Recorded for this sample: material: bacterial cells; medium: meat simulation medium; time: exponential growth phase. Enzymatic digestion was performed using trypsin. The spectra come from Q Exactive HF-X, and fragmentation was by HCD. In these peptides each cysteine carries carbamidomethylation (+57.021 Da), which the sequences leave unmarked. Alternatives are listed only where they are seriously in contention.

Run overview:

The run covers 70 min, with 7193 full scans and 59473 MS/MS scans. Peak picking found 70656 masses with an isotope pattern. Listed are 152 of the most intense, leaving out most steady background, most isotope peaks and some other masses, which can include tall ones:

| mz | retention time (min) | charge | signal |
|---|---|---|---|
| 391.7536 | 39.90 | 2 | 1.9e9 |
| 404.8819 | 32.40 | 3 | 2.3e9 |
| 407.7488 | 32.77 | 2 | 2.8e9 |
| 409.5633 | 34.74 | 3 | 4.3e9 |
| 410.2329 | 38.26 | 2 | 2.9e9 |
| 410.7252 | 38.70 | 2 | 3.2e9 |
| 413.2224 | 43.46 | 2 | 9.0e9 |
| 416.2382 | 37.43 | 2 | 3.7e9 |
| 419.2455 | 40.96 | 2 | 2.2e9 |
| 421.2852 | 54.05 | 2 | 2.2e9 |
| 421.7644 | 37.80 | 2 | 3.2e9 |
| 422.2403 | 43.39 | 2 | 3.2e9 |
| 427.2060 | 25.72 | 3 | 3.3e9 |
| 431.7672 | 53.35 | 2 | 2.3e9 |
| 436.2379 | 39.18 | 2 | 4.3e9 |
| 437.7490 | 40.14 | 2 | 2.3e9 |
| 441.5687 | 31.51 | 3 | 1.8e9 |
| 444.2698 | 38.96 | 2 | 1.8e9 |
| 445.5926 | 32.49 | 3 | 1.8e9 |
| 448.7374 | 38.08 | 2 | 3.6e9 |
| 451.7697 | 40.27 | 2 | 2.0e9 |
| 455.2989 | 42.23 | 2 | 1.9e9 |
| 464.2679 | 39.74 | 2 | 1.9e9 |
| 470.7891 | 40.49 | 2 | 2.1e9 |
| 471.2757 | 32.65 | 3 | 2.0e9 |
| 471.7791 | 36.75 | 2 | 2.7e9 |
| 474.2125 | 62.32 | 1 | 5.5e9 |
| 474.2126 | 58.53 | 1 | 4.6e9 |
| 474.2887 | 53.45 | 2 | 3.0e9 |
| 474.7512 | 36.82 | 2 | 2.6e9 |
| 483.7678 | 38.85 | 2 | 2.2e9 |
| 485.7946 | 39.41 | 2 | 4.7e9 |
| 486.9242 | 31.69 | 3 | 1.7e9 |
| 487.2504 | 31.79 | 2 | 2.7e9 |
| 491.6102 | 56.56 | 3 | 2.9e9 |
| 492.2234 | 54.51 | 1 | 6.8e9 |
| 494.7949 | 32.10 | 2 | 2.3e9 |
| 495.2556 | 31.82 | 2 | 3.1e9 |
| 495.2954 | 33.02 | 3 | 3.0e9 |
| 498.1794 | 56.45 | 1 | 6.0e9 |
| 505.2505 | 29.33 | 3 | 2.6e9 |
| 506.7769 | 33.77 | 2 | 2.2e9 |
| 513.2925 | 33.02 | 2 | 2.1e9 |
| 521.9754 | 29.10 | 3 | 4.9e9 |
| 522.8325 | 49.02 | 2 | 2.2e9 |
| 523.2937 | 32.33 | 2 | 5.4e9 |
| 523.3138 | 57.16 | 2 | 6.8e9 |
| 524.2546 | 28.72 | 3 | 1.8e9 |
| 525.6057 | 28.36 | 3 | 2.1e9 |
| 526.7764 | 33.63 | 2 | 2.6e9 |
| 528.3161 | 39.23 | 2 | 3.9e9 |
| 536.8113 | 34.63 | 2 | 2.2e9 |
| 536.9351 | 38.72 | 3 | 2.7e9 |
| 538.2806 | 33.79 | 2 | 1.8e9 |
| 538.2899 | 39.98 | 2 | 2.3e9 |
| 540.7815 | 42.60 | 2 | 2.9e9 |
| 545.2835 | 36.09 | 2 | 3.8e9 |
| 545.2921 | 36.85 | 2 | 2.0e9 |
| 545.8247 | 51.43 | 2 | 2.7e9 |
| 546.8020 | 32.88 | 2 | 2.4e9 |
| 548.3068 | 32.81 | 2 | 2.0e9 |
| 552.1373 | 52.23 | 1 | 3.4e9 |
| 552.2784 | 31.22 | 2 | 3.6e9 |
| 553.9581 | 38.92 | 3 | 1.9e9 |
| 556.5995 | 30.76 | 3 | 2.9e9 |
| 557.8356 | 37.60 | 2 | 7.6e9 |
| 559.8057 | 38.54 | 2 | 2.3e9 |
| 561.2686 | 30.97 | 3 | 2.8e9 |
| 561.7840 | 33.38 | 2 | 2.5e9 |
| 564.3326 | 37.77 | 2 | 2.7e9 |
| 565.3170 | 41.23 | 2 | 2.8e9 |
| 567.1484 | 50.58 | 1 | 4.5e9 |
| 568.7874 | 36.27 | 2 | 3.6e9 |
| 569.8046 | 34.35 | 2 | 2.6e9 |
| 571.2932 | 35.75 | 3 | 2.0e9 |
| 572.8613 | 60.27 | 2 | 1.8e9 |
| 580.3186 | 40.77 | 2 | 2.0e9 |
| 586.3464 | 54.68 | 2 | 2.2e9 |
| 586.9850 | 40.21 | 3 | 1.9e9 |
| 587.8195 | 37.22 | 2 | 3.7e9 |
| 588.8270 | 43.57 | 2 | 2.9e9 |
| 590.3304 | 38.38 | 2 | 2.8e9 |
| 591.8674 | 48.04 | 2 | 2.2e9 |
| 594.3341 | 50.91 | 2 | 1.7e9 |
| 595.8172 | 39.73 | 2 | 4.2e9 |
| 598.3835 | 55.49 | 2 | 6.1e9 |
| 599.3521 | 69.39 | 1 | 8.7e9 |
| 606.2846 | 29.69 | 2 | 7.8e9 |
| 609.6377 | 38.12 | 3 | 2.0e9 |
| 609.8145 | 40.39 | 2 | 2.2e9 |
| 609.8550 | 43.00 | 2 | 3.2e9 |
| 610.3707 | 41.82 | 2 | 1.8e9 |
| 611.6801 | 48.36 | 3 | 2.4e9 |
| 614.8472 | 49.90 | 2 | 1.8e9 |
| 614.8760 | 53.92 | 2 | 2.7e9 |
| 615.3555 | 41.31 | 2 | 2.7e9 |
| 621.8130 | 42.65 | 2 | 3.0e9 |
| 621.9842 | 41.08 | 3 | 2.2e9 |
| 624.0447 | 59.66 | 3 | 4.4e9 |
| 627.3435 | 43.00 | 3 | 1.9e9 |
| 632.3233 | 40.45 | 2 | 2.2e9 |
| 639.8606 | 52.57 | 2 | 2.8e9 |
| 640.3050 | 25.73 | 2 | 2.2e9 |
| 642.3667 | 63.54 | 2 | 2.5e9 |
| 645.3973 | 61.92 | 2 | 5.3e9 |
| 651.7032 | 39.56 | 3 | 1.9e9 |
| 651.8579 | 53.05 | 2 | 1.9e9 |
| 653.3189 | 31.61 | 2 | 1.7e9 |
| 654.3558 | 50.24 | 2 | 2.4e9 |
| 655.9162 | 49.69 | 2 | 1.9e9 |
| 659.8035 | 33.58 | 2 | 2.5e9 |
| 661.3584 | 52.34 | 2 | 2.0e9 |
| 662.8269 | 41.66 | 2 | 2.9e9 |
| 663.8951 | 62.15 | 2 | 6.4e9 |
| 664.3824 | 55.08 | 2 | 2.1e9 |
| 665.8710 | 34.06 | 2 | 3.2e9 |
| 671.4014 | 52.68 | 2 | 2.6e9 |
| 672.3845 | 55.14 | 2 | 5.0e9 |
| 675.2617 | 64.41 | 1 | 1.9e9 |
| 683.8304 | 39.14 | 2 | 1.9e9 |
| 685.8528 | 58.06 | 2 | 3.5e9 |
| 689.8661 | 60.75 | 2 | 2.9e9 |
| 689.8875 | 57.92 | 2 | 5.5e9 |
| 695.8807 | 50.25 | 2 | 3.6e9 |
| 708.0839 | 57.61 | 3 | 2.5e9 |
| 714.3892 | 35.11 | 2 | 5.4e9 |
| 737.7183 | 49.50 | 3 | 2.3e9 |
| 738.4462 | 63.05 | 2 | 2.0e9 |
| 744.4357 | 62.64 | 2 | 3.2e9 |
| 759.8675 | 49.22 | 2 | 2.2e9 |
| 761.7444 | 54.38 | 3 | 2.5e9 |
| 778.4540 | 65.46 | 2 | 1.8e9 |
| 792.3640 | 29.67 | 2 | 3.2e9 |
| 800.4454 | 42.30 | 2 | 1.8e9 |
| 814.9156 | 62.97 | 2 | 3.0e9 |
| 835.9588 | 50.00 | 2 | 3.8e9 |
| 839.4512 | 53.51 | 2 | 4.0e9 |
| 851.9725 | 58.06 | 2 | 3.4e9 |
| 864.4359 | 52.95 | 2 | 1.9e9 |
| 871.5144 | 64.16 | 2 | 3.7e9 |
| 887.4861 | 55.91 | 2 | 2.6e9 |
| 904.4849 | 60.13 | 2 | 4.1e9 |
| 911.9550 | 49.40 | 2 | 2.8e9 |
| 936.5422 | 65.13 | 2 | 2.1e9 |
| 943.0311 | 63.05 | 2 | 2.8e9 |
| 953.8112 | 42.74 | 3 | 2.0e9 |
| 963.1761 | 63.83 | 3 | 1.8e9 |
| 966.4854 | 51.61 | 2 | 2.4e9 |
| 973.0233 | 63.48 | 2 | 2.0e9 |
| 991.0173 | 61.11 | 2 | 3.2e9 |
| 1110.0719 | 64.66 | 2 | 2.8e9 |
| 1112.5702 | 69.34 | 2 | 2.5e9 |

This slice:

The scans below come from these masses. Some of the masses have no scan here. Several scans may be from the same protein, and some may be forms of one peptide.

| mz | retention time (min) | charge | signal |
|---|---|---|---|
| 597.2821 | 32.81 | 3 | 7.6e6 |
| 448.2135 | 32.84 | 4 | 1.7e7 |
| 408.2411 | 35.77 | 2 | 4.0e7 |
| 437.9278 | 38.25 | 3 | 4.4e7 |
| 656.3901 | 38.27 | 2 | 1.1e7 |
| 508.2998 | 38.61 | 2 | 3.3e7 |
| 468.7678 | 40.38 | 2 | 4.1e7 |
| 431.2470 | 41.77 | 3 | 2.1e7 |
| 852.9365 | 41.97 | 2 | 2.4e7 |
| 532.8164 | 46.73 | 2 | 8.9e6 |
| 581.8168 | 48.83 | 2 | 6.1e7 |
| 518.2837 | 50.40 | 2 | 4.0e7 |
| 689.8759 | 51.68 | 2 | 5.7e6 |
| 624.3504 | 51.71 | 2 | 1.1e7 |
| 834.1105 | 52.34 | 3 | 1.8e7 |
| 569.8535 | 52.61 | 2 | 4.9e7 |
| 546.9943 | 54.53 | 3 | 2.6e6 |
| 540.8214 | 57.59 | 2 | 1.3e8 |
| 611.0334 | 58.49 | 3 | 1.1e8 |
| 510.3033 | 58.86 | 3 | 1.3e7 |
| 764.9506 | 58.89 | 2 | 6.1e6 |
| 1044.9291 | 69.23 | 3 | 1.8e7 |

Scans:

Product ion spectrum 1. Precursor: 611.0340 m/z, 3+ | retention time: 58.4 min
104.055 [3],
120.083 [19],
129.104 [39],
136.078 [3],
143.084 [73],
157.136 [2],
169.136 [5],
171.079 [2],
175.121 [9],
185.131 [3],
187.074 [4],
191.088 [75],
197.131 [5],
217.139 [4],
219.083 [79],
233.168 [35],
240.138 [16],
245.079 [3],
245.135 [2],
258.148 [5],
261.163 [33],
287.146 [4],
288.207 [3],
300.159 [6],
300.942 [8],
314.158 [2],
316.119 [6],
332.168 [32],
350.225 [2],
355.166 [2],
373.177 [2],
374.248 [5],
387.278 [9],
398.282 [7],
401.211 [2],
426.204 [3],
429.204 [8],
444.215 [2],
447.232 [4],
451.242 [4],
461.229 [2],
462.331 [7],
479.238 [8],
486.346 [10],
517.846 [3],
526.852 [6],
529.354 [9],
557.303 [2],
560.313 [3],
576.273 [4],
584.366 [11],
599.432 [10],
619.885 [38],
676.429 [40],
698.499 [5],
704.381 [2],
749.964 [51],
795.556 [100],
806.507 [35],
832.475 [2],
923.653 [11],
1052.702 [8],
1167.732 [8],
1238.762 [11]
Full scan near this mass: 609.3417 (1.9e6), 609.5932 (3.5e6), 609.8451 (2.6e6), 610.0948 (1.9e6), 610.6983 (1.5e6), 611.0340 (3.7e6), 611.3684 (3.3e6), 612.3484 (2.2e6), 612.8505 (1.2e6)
Proposed peptide: no confident match

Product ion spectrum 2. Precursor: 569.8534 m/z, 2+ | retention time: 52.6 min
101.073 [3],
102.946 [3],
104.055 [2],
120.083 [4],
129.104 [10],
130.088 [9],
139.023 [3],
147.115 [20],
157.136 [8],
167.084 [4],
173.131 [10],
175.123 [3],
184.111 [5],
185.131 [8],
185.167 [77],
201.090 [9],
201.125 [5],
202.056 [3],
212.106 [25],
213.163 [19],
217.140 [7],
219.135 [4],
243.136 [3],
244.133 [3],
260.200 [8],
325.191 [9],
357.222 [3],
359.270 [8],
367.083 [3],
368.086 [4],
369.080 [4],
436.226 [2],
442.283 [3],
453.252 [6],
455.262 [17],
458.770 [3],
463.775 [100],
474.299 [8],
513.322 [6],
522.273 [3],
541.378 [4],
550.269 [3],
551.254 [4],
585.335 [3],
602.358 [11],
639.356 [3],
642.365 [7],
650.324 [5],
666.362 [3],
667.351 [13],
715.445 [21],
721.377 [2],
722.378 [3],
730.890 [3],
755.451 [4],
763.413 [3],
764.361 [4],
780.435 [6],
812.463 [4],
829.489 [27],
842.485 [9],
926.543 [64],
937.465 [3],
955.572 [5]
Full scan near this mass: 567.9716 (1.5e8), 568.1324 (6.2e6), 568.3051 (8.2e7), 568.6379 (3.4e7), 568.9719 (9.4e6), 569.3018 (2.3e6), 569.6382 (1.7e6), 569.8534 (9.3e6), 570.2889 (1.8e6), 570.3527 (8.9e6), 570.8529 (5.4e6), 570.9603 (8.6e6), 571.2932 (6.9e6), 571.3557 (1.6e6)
Proposed peptide: VIPNLQDVIK
Confidence in the match: confident, 99%
From: Lipid II isoglutaminyl synthase (glutamine-hydrolyzing) subunit MurT (murT, A0A5F0MXP9)
Annotated peaks:
mz,ion
463.775,y8^2
185.167,a2
926.543,y8
829.489,y7
212.106,internal PN
715.445,y6
147.115,y1
213.163,b2
455.262,y8-NH3^2
667.351,internal PNLQDV
602.358,y5
129.104,y1-H2O
325.191,internal IPN
130.088,y1-NH3
260.200,y2
474.299,y4
359.270,y3
453.252,internal PNLQ
780.435,b7
184.111,internal PN-CO
812.463,y7-NH3
101.073,imm(Q)
763.413,b7-NH3
585.335,y5-NH3
Likely co-fragmented peptide: AILSLEAPIGR, 2+, precursor 570.35. Ions: y1 175.123, b2 185.131, y4 442.283, y5 513.322, y6 642.365, y7 755.451, y8 842.485, y9 955.572

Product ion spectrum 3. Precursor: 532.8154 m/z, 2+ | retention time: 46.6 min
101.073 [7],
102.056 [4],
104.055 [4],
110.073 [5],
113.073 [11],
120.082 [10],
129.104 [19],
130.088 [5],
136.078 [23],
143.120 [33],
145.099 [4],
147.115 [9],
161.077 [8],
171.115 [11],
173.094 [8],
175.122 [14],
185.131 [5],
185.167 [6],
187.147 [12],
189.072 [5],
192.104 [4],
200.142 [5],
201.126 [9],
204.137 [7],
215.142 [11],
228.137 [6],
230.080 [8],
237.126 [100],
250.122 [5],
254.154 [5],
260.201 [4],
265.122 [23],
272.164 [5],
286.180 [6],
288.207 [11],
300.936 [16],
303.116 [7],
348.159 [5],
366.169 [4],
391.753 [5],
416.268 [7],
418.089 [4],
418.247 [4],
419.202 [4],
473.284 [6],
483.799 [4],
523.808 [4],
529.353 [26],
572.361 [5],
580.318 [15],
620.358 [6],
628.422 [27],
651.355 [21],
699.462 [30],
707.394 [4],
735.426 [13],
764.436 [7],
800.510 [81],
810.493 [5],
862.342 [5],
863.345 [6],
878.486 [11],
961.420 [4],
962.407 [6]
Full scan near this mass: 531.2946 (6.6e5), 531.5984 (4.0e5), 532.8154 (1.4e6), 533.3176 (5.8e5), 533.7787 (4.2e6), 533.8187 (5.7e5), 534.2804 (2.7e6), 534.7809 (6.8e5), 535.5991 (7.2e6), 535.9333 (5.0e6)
Proposed peptide: TYTAVLQLR
Confidence in the match: confident, 99%
From: Lipid II isoglutaminyl synthase (glutamine-hydrolyzing) subunit MurT (murT, A0A5F0MXP9)
Annotated peaks:
mz,ion
237.126,a2
800.510,y7
143.120,internal AV-CO
699.462,y6
628.422,y5
529.353,y4
136.078,imm(Y)
265.122,b2
175.122,y1
171.115,internal AV
288.207,y2
173.094,internal TA
416.268,y3
101.073,imm(Q)
473.284,y8-H2O^2
254.154,internal TAV-H2O
348.159,b3-H2O
272.164,internal TAV
391.753,y7-H2O^2
419.202,b4-H2O
145.099,internal TA-CO
523.808,precursor-H2O^2
366.169,b3

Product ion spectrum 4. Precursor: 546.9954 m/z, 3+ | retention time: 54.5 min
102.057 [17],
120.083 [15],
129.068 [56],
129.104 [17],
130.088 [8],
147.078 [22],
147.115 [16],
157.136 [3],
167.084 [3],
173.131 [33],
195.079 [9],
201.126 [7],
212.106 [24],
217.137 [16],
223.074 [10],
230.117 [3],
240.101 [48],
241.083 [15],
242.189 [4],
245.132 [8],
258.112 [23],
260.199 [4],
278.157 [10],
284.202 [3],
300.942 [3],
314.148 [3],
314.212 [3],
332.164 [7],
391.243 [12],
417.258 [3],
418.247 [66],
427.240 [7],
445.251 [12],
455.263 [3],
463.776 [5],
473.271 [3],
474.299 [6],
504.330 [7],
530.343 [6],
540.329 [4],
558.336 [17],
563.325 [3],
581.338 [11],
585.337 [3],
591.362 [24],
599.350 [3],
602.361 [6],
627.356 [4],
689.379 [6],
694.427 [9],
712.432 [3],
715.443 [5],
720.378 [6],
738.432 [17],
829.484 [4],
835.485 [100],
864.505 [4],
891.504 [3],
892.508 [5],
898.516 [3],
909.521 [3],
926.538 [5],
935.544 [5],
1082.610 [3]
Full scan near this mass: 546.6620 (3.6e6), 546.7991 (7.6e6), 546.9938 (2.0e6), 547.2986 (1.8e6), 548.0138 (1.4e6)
Proposed peptide: EELKVIPNLQDVIK with an M+1 precursor
Confidence in the match: confident, 99%
From: Lipid II isoglutaminyl synthase (glutamine-hydrolyzing) subunit MurT (murT, A0A5F0MXP9)
Annotated peaks:
mz,ion
129.104,y1-H2O
102.057,a1
147.115,y1
241.083,b2-H2O
581.338,b5-H2O
694.427,b6-H2O
130.088,y1-NH3
602.361,y5
474.299,y4
926.538,y8
715.443,y6
463.776,y8^2
242.189,y2-H2O
260.199,y2
829.484,y7
909.521,y8-NH3
712.432,b6
585.337,y5-NH3
599.350,b5
455.263,y8-NH3^2

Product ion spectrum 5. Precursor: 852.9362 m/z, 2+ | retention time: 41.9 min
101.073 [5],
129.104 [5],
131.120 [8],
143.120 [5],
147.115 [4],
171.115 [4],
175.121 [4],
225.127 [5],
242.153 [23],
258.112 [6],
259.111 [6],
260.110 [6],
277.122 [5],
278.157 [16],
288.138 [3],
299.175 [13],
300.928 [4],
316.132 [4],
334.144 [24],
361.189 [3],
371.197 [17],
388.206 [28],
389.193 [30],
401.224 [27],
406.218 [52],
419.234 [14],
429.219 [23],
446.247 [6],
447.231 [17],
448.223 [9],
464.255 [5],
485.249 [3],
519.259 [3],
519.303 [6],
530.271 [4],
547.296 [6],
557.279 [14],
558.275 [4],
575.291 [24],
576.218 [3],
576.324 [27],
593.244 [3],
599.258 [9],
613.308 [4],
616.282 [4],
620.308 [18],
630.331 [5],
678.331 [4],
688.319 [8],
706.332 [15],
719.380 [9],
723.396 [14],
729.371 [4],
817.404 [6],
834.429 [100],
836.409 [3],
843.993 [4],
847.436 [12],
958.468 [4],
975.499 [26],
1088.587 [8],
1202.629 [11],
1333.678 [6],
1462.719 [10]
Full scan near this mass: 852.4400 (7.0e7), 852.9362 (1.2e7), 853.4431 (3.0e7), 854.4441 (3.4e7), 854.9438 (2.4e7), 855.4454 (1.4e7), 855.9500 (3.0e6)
Proposed peptide: IQEMNIQQVTASGER with an M+1 precursor
Confidence in the match: confident, 99%
From: Lipid II isoglutaminyl synthase (glutamine-hydrolyzing) subunit MurT (murT, A0A5F0MXP9)
Annotated peaks:
mz,ion
975.499,y9
242.153,b2
620.308,y6
371.197,b3
847.436,y8
1202.629,y11
1462.719,y13
448.223,y4
719.380,y7
599.258,b5-NH3
1088.587,y10
1333.678,y12
101.073,imm(Q)
225.127,b2-NH3
616.282,b5
958.468,y9-NH3
175.121,y1
729.371,b6
361.189,y3
519.259,y5

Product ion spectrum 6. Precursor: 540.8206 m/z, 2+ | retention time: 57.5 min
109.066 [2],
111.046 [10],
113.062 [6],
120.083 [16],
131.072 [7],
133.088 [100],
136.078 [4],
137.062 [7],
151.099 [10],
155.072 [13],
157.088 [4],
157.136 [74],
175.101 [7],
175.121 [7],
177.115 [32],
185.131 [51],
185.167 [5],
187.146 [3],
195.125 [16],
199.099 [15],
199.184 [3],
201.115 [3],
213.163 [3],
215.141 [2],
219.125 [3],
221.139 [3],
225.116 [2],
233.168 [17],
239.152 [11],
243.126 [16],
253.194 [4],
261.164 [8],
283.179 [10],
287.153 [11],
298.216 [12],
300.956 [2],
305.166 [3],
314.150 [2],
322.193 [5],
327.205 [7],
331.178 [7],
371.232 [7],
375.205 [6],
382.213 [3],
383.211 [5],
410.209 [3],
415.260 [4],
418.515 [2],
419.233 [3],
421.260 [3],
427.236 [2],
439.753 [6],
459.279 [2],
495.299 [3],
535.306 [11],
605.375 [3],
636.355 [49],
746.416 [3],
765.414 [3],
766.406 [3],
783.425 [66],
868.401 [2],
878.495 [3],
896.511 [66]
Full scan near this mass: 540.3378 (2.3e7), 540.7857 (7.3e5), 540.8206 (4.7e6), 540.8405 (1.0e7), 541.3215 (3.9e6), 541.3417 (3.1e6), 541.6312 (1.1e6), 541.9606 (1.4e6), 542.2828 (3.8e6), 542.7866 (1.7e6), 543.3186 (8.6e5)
Proposed peptide: AILFTNVFR
Confidence in the match: confident, 99%
From: Lipid II isoglutaminyl synthase (glutamine-hydrolyzing) subunit MurT (murT, A0A5F0MXP9)
Annotated peaks:
mz,ion
157.136,a2
783.425,y6
896.511,y7
185.131,b2
636.355,y5
233.168,internal LF-CO
120.083,imm(F)
298.216,b3
535.306,y4
261.164,internal LF
175.121,y1
439.753,y7-H2O^2
322.193,y2
383.211,y6-H2O^2
765.414,y6-H2O
421.260,y3
305.166,y2-NH3
878.495,y7-H2O

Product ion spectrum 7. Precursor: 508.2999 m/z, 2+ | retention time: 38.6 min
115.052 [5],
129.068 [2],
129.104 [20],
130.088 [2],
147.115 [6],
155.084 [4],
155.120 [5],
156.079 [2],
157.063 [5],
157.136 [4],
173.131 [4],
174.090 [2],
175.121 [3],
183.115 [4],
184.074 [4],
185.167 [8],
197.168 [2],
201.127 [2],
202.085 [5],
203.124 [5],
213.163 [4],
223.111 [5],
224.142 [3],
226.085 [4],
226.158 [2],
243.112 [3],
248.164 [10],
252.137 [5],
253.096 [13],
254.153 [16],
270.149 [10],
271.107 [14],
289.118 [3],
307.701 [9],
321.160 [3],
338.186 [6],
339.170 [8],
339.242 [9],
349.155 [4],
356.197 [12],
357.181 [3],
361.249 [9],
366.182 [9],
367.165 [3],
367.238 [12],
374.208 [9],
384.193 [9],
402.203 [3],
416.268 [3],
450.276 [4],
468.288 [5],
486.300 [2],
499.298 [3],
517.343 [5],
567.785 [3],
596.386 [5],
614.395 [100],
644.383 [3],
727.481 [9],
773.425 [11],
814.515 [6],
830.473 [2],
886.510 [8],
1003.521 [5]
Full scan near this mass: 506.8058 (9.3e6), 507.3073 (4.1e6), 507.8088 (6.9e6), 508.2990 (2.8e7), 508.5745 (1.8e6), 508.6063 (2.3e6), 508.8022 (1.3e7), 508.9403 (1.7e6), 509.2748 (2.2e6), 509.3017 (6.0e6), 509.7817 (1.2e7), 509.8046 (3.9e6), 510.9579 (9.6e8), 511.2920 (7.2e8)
Proposed peptide: GGSSLPGVITK
Confidence in the match: confident, 99%
From: Lipid II isoglutaminyl synthase (glutamine-hydrolyzing) subunit MurT (murT, A0A5F0MXP9)
Annotated peaks:
mz,ion
614.395,y6
129.104,y1-H2O
254.153,internal PGV
271.107,b4-H2O
367.238,internal LPGV
248.164,y2
361.249,y3
727.481,y7
374.208,a5
307.701,y6^2
384.193,b5-H2O
185.167,internal VI-CO
814.515,y8
147.115,y1
202.085,b3
517.343,y5
468.288,internal PGVIT
115.052,b2
596.386,y6-H2O
155.084,internal PG
184.074,b3-H2O
213.163,internal VI
173.131,internal SL-CO
183.115,internal SL-H2O
289.118,b4
499.298,precursor-H2O^2
402.203,b5
174.090,a3
130.088,y1-NH3
201.127,internal SL

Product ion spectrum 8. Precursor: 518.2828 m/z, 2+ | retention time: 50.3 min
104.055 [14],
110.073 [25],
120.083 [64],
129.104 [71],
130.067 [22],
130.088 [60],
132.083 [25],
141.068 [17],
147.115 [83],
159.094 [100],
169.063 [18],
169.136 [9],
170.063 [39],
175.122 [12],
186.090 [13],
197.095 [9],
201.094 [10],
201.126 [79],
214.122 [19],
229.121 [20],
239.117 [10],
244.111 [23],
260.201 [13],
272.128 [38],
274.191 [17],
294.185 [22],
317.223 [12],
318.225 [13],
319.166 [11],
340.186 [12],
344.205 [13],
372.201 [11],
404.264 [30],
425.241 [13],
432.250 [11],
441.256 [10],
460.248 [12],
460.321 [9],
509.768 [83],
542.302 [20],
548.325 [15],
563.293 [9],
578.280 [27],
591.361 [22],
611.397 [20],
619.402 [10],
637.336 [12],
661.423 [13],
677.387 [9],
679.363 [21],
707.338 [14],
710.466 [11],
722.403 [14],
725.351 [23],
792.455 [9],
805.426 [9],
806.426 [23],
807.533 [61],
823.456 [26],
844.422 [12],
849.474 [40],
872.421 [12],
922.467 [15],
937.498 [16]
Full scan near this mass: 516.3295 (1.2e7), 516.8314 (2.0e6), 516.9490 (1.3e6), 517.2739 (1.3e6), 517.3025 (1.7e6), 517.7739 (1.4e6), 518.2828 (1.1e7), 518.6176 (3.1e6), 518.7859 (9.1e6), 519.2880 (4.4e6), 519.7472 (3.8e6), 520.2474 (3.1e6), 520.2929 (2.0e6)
Proposed peptide: WGLHTFFK
Confidence in the match: confident, 99%
From: Lipid II isoglutaminyl synthase (glutamine-hydrolyzing) subunit MurT (murT, A0A5F0MXP9)
Annotated peaks:
mz,ion
159.094,imm(W)
147.115,y1
509.768,precursor-NH3^2
129.104,y1-H2O
120.083,imm(F)
130.088,y1-NH3
849.474,y7
110.073,imm(H)
244.111,b2
294.185,y2
679.363,y5
542.302,y4
425.241,y7^2
340.186,y5^2
441.256,y3
792.455,y6
Likely co-fragmented peptide: VNTMMSILK, 2+, precursor 518.79. Ions: b2 214.122, y2 260.201, y4 460.321, y5 591.361, y6 722.403, y7 823.456, y8 937.498

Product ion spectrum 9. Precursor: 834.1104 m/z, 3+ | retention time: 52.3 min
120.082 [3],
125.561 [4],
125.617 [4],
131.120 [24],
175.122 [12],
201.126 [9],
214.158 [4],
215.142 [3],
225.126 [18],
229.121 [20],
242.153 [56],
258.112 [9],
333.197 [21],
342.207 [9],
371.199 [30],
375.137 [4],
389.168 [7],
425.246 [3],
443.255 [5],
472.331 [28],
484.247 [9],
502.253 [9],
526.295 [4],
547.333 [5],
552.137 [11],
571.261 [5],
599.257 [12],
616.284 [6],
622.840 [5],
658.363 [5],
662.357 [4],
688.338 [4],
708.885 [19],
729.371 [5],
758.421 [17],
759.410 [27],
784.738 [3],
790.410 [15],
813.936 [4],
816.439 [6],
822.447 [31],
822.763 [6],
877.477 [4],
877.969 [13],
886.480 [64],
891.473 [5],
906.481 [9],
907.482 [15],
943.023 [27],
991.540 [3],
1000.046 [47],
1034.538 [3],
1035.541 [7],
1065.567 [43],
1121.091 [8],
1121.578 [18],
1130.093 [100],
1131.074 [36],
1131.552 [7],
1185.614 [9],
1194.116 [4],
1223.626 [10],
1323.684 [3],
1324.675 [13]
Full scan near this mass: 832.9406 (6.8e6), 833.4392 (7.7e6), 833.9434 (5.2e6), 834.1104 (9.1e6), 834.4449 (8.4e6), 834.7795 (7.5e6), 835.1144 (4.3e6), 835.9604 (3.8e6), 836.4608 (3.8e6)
Proposed peptide: IQEMNIQQVTASGERVEDIAIR
Confidence in the match: confident, 99%
From: Lipid II isoglutaminyl synthase (glutamine-hydrolyzing) subunit MurT (murT, A0A5F0MXP9)
Annotated peaks:
mz,ion
1130.093,y20^2
886.480,y16^2
242.153,b2
1000.046,y18^2
1065.567,y19^2
822.447,y15^2
371.199,b3
472.331,y4
943.023,y17^2
708.885,y13^2
1121.578,y20-NH3^2
225.126,b2-NH3
758.421,y14^2
877.969,y16-NH3^2
175.122,y1
599.257,b5-NH3
201.126,internal VT
258.112,internal QE
1185.614,b10
1121.091,y20-H2O^2
616.284,b5
729.371,b6
658.363,y12^2
622.840,y11^2
1194.116,y21^2
214.158,a2
813.936,y15-NH3^2
877.477,y16-H2O^2
375.137,internal EMN
991.540,y18-NH3^2
Likely co-fragmented peptide: DLITTSQFPGTTLDR, 2+, precursor 832.94. Ions: b2 229.121, b3 342.207, b4 443.255, y6 662.357, y7 759.410, y8 906.481, y9 1034.538

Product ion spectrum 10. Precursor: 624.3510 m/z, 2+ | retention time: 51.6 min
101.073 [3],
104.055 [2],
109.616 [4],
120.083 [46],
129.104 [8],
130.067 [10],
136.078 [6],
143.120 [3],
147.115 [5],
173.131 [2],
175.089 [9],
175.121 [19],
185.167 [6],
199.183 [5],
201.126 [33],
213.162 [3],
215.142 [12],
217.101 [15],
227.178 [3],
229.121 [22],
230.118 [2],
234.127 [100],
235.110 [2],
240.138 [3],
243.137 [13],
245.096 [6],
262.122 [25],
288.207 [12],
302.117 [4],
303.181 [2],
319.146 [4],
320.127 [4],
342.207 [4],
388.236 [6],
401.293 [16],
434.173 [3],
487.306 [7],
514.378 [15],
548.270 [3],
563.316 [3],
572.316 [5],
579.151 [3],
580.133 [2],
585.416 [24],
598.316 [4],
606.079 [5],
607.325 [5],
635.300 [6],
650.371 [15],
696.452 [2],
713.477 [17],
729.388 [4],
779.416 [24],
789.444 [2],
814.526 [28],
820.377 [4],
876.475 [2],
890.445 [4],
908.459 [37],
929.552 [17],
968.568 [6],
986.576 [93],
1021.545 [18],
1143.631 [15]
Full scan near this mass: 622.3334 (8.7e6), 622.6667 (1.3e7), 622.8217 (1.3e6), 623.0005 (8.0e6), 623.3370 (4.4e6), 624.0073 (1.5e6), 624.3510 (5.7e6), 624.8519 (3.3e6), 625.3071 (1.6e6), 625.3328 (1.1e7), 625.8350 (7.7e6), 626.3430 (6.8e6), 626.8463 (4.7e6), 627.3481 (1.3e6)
Proposed peptide: NFGDTQALLLR
Confidence in the match: confident, 99%
From: Uncharacterized protein (CKN69_08055, A0A2R8A038)
Annotated peaks:
mz,ion
234.127,a2
986.576,y9
120.083,imm(F)
814.526,y7
262.122,b2
585.416,y5
175.121,y1
929.552,y8
713.477,y6
401.293,y3
514.378,y4
288.207,y2
968.568,y9-H2O
245.096,b2-NH3
199.183,internal LL-CO
302.117,b3-NH3
319.146,b3
320.127,internal FGD
101.073,imm(Q)
434.173,b4
227.178,internal LL
230.118,internal TQ
696.452,y6-NH3
Likely co-fragmented peptide: DIIEEYVNVR, 2+, precursor 625.33. Ions: b2 229.121, b3 342.207, y3 388.236, y4 487.306, y5 650.371, y6 779.416, y7 908.459, y8 1021.545

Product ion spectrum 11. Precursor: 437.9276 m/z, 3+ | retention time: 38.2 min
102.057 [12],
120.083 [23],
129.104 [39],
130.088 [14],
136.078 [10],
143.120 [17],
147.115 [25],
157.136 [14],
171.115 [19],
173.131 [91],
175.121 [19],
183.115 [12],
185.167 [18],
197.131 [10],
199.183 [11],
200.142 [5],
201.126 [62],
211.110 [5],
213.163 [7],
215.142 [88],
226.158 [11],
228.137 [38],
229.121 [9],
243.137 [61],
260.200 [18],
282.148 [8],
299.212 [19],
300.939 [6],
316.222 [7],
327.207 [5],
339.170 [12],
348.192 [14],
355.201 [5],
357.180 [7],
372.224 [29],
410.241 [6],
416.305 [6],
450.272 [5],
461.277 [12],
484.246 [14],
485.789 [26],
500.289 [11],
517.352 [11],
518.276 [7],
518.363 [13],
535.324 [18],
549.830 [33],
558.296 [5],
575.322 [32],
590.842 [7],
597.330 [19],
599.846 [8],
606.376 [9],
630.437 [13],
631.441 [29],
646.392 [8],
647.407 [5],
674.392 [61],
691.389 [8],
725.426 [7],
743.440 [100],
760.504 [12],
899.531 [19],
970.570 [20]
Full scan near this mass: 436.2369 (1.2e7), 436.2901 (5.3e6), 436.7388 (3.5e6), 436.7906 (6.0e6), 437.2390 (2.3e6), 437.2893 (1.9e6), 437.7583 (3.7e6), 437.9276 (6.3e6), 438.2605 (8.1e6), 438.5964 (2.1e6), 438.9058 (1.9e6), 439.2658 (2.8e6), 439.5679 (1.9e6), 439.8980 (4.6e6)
Proposed peptide: LEVAGVPKEELK
Confidence in the match: confident, 99%
From: Lipid II isoglutaminyl synthase (glutamine-hydrolyzing) subunit MurT (murT, A0A5F0MXP9)
Annotated peaks:
mz,ion
743.440,y6
215.142,a2
243.137,b2
129.104,y1-H2O
228.137,internal VAG
372.224,y6^2
485.789,y9^2
147.115,y1
970.570,y9
899.531,y8
597.330,internal PKEEL
260.200,y2
535.324,y10^2
130.088,y1-NH3
484.246,internal PKEE
102.057,imm(E)
646.392,y5
599.846,y11^2
725.426,y6-H2O
518.276,b10-NH3^2
590.842,y11-H2O^2
357.180,internal EVAG
327.207,internal VAGV
450.272,y8^2
355.201,internal PKE

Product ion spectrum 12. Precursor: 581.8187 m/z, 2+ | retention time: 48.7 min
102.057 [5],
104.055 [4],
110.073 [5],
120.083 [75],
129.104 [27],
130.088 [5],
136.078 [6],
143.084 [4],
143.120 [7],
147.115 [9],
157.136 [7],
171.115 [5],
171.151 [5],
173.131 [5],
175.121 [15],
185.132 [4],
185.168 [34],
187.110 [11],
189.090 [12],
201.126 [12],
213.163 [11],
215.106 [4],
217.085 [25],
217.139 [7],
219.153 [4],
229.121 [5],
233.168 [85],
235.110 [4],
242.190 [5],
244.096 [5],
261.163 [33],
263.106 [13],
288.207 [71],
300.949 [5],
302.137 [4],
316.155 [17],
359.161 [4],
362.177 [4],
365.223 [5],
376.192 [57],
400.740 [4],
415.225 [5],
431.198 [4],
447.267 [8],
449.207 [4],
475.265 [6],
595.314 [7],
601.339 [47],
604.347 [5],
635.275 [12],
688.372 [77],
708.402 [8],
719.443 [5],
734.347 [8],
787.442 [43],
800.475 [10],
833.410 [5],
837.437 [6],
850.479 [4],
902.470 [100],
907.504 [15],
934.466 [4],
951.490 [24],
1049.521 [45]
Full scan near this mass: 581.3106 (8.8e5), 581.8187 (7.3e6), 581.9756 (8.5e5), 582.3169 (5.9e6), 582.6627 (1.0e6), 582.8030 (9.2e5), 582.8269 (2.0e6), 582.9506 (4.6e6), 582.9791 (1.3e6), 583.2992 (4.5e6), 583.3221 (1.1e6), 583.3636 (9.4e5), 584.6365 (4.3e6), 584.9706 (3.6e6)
Proposed peptide: IFDVSPTDIR
Confidence in the match: confident, 99%
From: Lipid II isoglutaminyl synthase (glutamine-hydrolyzing) subunit MurT (murT, A0A5F0MXP9)
Annotated peaks:
mz,ion
902.470,y8
233.168,a2
688.372,y6
120.083,imm(F)
288.207,y2
376.192,b3
601.339,y5
787.442,y7
261.163,b2
217.085,internal TD
175.121,y1
263.106,internal FD
201.126,internal DI-CO
189.090,internal TD-CO
187.110,internal VS
447.267,a4
475.265,b4
229.121,internal DI
215.106,internal DV
449.207,internal FDVS
362.177,internal FDV
235.110,internal FD-CO
302.137,internal DVS

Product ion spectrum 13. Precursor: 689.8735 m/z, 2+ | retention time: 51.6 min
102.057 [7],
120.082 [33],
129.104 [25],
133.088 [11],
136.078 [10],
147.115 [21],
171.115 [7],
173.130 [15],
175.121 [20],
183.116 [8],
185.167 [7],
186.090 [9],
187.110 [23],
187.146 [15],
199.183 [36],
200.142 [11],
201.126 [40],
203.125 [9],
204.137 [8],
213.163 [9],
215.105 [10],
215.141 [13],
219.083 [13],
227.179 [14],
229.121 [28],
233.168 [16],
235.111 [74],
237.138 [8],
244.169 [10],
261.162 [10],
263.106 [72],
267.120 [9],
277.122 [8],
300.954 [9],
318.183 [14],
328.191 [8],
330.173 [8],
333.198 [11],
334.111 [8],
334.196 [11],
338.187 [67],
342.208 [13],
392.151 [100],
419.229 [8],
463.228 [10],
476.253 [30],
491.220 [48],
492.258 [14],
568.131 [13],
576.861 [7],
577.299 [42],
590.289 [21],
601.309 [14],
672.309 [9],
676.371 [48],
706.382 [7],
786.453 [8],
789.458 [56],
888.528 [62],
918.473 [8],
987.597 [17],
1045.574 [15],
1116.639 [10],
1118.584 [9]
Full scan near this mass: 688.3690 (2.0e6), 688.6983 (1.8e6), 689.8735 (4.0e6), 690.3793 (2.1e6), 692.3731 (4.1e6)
Proposed peptide: DFEVVIVTGTNGK
Confidence in the match: confident, 99%
From: Lipid II isoglutaminyl synthase (glutamine-hydrolyzing) subunit MurT (murT, A0A5F0MXP9)
Annotated peaks:
mz,ion
392.151,b3
235.111,a2
263.106,b2
888.528,y9
789.458,y8
676.371,y7
491.220,b4
577.299,y6
201.126,internal VT
120.082,imm(F)
476.253,y5
229.121,internal EV
129.104,y1-H2O
187.110,y2-NH3
590.289,b5
147.115,y1
987.597,y10
173.130,internal VT-CO
318.183,y3
1116.639,y11
463.228,a4
213.163,internal VI
419.229,y4
330.173,y7-NH3^2
328.191,internal EVV
204.137,y2
183.116,internal VT-H2O
277.122,internal FE
185.167,internal VI-CO
102.057,imm(E)

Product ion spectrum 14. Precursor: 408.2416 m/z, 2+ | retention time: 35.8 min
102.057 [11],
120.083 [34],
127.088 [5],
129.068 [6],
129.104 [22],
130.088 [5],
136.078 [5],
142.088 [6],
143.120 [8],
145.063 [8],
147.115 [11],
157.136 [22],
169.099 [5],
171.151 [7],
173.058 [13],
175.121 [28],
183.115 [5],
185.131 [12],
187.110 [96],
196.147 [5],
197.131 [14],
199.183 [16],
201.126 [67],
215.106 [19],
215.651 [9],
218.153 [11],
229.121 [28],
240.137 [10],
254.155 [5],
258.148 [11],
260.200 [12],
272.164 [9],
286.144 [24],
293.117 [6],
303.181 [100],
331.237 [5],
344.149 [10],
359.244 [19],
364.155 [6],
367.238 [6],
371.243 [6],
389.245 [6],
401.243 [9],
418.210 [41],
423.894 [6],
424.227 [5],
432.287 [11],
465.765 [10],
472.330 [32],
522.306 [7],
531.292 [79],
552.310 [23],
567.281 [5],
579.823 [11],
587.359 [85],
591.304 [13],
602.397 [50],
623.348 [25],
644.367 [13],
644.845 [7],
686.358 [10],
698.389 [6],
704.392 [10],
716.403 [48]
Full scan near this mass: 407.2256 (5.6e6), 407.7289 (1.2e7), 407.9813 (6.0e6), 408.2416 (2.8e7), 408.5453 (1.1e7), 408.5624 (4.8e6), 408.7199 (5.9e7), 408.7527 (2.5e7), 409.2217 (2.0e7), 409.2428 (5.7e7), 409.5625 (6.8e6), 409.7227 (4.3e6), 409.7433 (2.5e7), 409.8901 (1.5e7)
Proposed peptide: VEDIAIR
Confidence in the match: confident, 99%
From: Lipid II isoglutaminyl synthase (glutamine-hydrolyzing) subunit MurT (murT, A0A5F0MXP9)
Annotated peaks:
mz,ion
587.359,y5
201.126,a2
716.403,y6
472.330,y4
175.121,y1
229.121,b2
623.348,b6-H2O
359.244,y3
102.057,imm(E)
344.149,b3
698.389,y6-H2O

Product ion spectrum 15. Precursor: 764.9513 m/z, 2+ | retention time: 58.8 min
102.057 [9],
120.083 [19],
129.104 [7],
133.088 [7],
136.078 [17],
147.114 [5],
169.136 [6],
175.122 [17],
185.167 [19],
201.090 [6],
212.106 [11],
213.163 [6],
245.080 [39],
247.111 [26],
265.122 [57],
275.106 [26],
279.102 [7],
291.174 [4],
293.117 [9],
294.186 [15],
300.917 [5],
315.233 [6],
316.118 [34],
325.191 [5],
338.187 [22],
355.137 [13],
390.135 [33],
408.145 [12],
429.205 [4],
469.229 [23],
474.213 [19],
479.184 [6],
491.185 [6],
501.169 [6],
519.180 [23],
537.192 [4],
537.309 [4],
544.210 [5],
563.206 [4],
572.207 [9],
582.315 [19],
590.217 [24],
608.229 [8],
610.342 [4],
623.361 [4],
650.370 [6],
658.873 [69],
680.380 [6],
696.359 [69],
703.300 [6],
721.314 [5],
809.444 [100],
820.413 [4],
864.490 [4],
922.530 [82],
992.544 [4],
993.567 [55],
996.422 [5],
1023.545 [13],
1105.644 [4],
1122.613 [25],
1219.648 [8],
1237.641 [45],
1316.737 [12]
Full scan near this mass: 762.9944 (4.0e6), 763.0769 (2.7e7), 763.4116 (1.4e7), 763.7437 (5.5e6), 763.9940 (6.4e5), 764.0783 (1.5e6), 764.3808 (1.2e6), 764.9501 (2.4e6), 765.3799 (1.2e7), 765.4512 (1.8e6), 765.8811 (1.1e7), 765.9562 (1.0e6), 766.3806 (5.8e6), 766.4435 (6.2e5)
Relative to scan 2, this peptide measures about 390.20 Da heavier. Recurring here: scan 2's b2 and y1. Moved by the same mass, divided by the ion's charge: that scan's y4 to 864.490 (y7 here), y5 to 992.544 (y8 here), y6 to 1105.644 (y9 here), y8 to 1316.737 (y11 here), y8^2 to 658.873 (y11^2 here).
Proposed peptide: VIPNLQDVIKDFK
Confidence in the match: confident, 99%
From: Lipid II isoglutaminyl synthase (glutamine-hydrolyzing) subunit MurT (murT, A0A5F0MXP9)
Annotated peaks:
mz,ion
658.873,y11^2
120.083,imm(F)
185.167,a2
294.186,y2
1316.737,y11
129.104,y1-H2O
650.370,y11-NH3^2
213.163,b2
147.114,y1
610.342,y10^2
992.544,y8
864.490,y7
1105.644,y9
537.309,y4
Likely co-fragmented peptide: EYDEALLNLMYR, 2+, precursor 765.38. Ions: y1 175.122, b2 293.117, y2 338.187, b3 408.145, y3 469.229, b4 537.192, y4 582.315, b5 608.229, y5 696.359, b6 721.314, y6 809.444, y7 922.530, y8 993.567, y9 1122.613, y10 1237.641

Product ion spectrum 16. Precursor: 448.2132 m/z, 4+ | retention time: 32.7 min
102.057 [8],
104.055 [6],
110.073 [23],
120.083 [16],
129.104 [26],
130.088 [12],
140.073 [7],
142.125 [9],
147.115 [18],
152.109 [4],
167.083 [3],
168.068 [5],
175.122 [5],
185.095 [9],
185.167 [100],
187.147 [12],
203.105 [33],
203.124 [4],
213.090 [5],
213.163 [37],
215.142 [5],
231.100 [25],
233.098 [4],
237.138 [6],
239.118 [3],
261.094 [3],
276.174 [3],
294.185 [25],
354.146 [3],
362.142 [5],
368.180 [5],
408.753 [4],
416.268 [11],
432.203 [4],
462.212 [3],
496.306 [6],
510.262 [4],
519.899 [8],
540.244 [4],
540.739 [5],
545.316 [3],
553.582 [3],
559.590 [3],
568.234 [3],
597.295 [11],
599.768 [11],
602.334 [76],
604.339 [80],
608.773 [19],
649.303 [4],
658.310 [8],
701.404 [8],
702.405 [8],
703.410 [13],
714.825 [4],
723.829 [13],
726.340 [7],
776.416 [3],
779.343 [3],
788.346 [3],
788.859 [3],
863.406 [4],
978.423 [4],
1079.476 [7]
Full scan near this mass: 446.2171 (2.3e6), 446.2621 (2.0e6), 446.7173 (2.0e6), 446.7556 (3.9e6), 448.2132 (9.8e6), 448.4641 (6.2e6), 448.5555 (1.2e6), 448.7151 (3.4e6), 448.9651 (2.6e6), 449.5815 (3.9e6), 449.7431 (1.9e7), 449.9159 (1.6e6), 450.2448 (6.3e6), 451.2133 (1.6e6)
Proposed peptide: LTEMVHTDHESSEFK
Confidence in the match: confident, 99%
From: Lipid II isoglutaminyl synthase (glutamine-hydrolyzing) subunit MurT (murT, A0A5F0MXP9)
Annotated peaks:
mz,ion
129.104,y1-H2O
294.185,y2
110.073,imm(H)
608.773,y10^2
147.115,y1
120.083,imm(F)
723.829,y12^2
187.147,a2
130.088,y1-NH3
597.295,y5
599.768,y10-H2O^2
658.310,y11^2
102.057,imm(E)
1079.476,y9
726.340,y6
104.055,imm(M)
362.142,internal TEM
215.142,b2
368.180,internal MVH
714.825,y12-H2O^2
540.244,y9^2
978.423,y8
432.203,y7^2
510.262,y4
863.406,y7
649.303,y11-H2O^2
276.174,y2-H2O
779.343,y13-H2O^2
559.590,y14^3
788.346,y13^2
354.146,internal HTD

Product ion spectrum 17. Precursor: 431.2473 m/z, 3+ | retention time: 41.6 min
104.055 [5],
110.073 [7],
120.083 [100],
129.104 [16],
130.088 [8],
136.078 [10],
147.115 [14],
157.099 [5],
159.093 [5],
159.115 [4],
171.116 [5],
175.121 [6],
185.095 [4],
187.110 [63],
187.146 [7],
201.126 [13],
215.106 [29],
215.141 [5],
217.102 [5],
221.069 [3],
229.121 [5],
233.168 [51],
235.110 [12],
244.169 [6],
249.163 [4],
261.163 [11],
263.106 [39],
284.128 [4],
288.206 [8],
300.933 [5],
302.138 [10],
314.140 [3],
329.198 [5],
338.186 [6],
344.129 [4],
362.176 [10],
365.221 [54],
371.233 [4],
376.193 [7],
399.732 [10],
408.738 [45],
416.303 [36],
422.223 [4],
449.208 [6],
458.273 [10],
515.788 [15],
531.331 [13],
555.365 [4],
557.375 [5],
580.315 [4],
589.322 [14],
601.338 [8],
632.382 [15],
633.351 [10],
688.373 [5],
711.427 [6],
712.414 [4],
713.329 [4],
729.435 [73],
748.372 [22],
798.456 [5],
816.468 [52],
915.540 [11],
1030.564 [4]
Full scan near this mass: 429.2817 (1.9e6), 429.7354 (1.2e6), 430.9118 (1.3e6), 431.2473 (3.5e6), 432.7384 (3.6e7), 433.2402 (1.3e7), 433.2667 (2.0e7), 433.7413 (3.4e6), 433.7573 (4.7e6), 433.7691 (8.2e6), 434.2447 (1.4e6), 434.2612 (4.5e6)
Proposed peptide: IFDVSPTDIRK with an M+1 precursor
Confidence in the match: confident, 99%
From: Lipid II isoglutaminyl synthase (glutamine-hydrolyzing) subunit MurT (murT, A0A5F0MXP9)
Annotated peaks:
mz,ion
120.083,imm(F)
729.435,y6
187.110,internal VS
365.221,y6^2
816.468,y7
233.168,a2
408.738,y7^2
263.106,internal FD
416.303,y3
215.106,internal DV
129.104,y1-H2O
632.382,y5
515.788,y9^2
147.115,y1
589.322,y10^2
201.126,internal DI-CO
531.331,y4
235.110,internal FD-CO
261.163,b2
915.540,y8
362.176,internal FDV
302.138,internal DVS
399.732,y7-H2O^2
458.273,y8^2
130.088,y1-NH3
376.193,b3
449.208,internal FDVS
711.427,y6-H2O
157.099,internal SP-CO
798.456,y7-H2O
229.121,internal DI
185.095,internal SP
159.115,internal VS-CO
580.315,y10-H2O^2
284.128,internal DVS-H2O
1030.564,y9
712.414,y6-NH3
314.140,internal PTD

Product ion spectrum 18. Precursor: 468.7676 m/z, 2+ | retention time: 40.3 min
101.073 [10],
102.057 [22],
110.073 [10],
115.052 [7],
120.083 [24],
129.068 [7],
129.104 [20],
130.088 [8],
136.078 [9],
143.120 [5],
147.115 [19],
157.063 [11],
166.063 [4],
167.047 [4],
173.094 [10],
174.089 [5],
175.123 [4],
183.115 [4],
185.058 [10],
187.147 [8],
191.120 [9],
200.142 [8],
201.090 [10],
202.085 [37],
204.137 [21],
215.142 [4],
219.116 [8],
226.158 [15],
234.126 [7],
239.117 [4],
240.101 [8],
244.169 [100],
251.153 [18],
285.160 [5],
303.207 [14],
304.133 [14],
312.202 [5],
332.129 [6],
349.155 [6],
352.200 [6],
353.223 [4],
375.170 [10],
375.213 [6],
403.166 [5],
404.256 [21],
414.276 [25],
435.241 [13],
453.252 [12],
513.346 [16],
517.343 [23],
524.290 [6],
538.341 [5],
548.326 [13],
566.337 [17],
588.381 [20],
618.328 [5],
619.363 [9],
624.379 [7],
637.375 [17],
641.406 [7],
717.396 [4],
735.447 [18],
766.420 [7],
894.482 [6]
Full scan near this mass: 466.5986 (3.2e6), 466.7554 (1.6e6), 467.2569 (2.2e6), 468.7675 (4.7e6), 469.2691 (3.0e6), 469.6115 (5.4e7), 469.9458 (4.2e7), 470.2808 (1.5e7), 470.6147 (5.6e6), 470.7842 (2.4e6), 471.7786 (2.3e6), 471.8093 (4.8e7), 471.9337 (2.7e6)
Proposed peptide: SNFAITVGK
Confidence in the match: confident, 99%
From: Lipid II isoglutaminyl synthase (glutamine-hydrolyzing) subunit MurT (murT, A0A5F0MXP9)
Annotated peaks:
mz,ion
202.085,b2
120.083,imm(F)
517.343,y5
204.137,y2
404.256,y4
588.381,y6
129.104,y1-H2O
147.115,y1
735.447,y7
303.207,y3
185.058,b2-NH3
130.088,y1-NH3
332.129,b3-NH3
349.155,b3
403.166,b4-NH3
174.089,a2
Likely co-fragmented peptide: IHTTLAEQVGIPK, 3+, precursor 469.61. Ions: y2 244.169, b2 251.153, b3 352.200, y4 414.276, b4 453.252, y5 513.346, b5 566.337, b6 637.375, y6 641.406, b7 766.420, b8 894.482

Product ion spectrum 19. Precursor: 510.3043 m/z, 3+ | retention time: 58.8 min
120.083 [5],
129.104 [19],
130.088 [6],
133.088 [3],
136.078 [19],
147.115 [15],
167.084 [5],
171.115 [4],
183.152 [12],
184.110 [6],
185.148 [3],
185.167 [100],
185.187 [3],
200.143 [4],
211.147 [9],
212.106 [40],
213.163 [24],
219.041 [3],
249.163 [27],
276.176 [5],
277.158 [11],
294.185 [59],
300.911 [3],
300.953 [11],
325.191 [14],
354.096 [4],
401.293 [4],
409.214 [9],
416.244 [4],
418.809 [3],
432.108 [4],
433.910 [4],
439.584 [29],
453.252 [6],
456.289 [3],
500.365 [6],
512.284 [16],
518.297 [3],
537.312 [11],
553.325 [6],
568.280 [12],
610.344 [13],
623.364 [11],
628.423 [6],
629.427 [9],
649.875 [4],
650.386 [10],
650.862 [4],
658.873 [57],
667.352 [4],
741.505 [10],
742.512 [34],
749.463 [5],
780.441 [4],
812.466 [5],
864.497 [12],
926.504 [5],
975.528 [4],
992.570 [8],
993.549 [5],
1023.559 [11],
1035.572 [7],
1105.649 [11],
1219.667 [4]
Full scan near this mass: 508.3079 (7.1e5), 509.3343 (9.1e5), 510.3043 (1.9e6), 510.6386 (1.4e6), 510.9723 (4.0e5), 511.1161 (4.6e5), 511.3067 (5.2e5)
The same neutral mass as scan 15, in a different charge state and at about the same time. The peaks in common include that scan's b2, y1, y2, y4, y7, y9, y10^2 and y11^2.
Proposed peptide: VIPNLQDVIKDFK
Confidence in the match: confident, 99%
From: Lipid II isoglutaminyl synthase (glutamine-hydrolyzing) subunit MurT (murT, A0A5F0MXP9)
Annotated peaks:
mz,ion
185.167,a2
294.185,y2
658.873,y11^2
212.106,internal PN
439.584,y11^3
213.163,b2
129.104,y1-H2O
147.115,y1
325.191,internal IPN
610.344,y10^2
183.152,internal IP-CO
568.280,internal PNLQD
864.497,y7
277.158,y2-NH3
537.312,y4
1105.649,y9
650.386,y5
211.147,internal IP
409.214,y3
453.252,internal PNLQ
130.088,y1-NH3
553.325,y9^2
184.110,internal PN-CO
120.083,imm(F)
276.176,y2-H2O
749.463,y6
667.352,internal PNLQDV
649.875,y11-H2O^2
1219.667,y10
780.441,b7
975.528,y8-NH3
456.289,internal DVIK

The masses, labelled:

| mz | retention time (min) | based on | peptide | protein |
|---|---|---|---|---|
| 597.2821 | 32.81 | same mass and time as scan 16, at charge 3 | LTEMVHTDHESSEFK | murT |
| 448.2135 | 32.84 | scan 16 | LTEMVHTDHESSEFK | murT |
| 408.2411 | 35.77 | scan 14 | VEDIAIR | murT |
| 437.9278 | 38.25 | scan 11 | LEVAGVPKEELK | murT |
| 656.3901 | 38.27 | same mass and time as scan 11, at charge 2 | LEVAGVPKEELK | murT |
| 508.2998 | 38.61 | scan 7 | GGSSLPGVITK | murT |
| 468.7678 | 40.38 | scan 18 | SNFAITVGK | murT |
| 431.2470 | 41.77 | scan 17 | IFDVSPTDIRK with an M+1 precursor | murT |
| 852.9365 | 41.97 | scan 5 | IQEMNIQQVTASGER with an M+1 precursor | murT |
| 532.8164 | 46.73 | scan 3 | TYTAVLQLR | murT |
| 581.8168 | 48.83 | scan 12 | IFDVSPTDIR | murT |
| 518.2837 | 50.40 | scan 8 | WGLHTFFK | murT |
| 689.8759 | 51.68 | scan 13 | DFEVVIVTGTNGK | murT |
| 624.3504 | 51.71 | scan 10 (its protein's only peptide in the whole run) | NFGDTQALLLR | Uncharacterized protein (A0A2R8A038) (rests on one peptide) |
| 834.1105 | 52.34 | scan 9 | IQEMNIQQVTASGERVEDIAIR | murT |
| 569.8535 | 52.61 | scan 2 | VIPNLQDVIK | murT |
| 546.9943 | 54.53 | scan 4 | EELKVIPNLQDVIK with an M+1 precursor | murT |
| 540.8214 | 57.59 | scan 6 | AILFTNVFR | murT |
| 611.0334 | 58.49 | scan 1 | no label | - |
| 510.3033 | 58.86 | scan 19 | VIPNLQDVIKDFK | murT |
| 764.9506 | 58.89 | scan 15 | VIPNLQDVIKDFK | murT |
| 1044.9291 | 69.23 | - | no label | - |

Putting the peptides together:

- Scans 2, 3, 4, 5, 6, 7, 8, 9, 11, 12, 13, 14, 15, 16, 17, 18 and 19: 16 peptides of Lipid II isoglutaminyl synthase (glutamine-hydrolyzing) subunit MurT (murT, A0A5F0MXP9). These scans cover residues 5-13, 17-35, 48-60, 130-138, 244-258, 286-296, 370-416 and 428-436 of its 449 residues.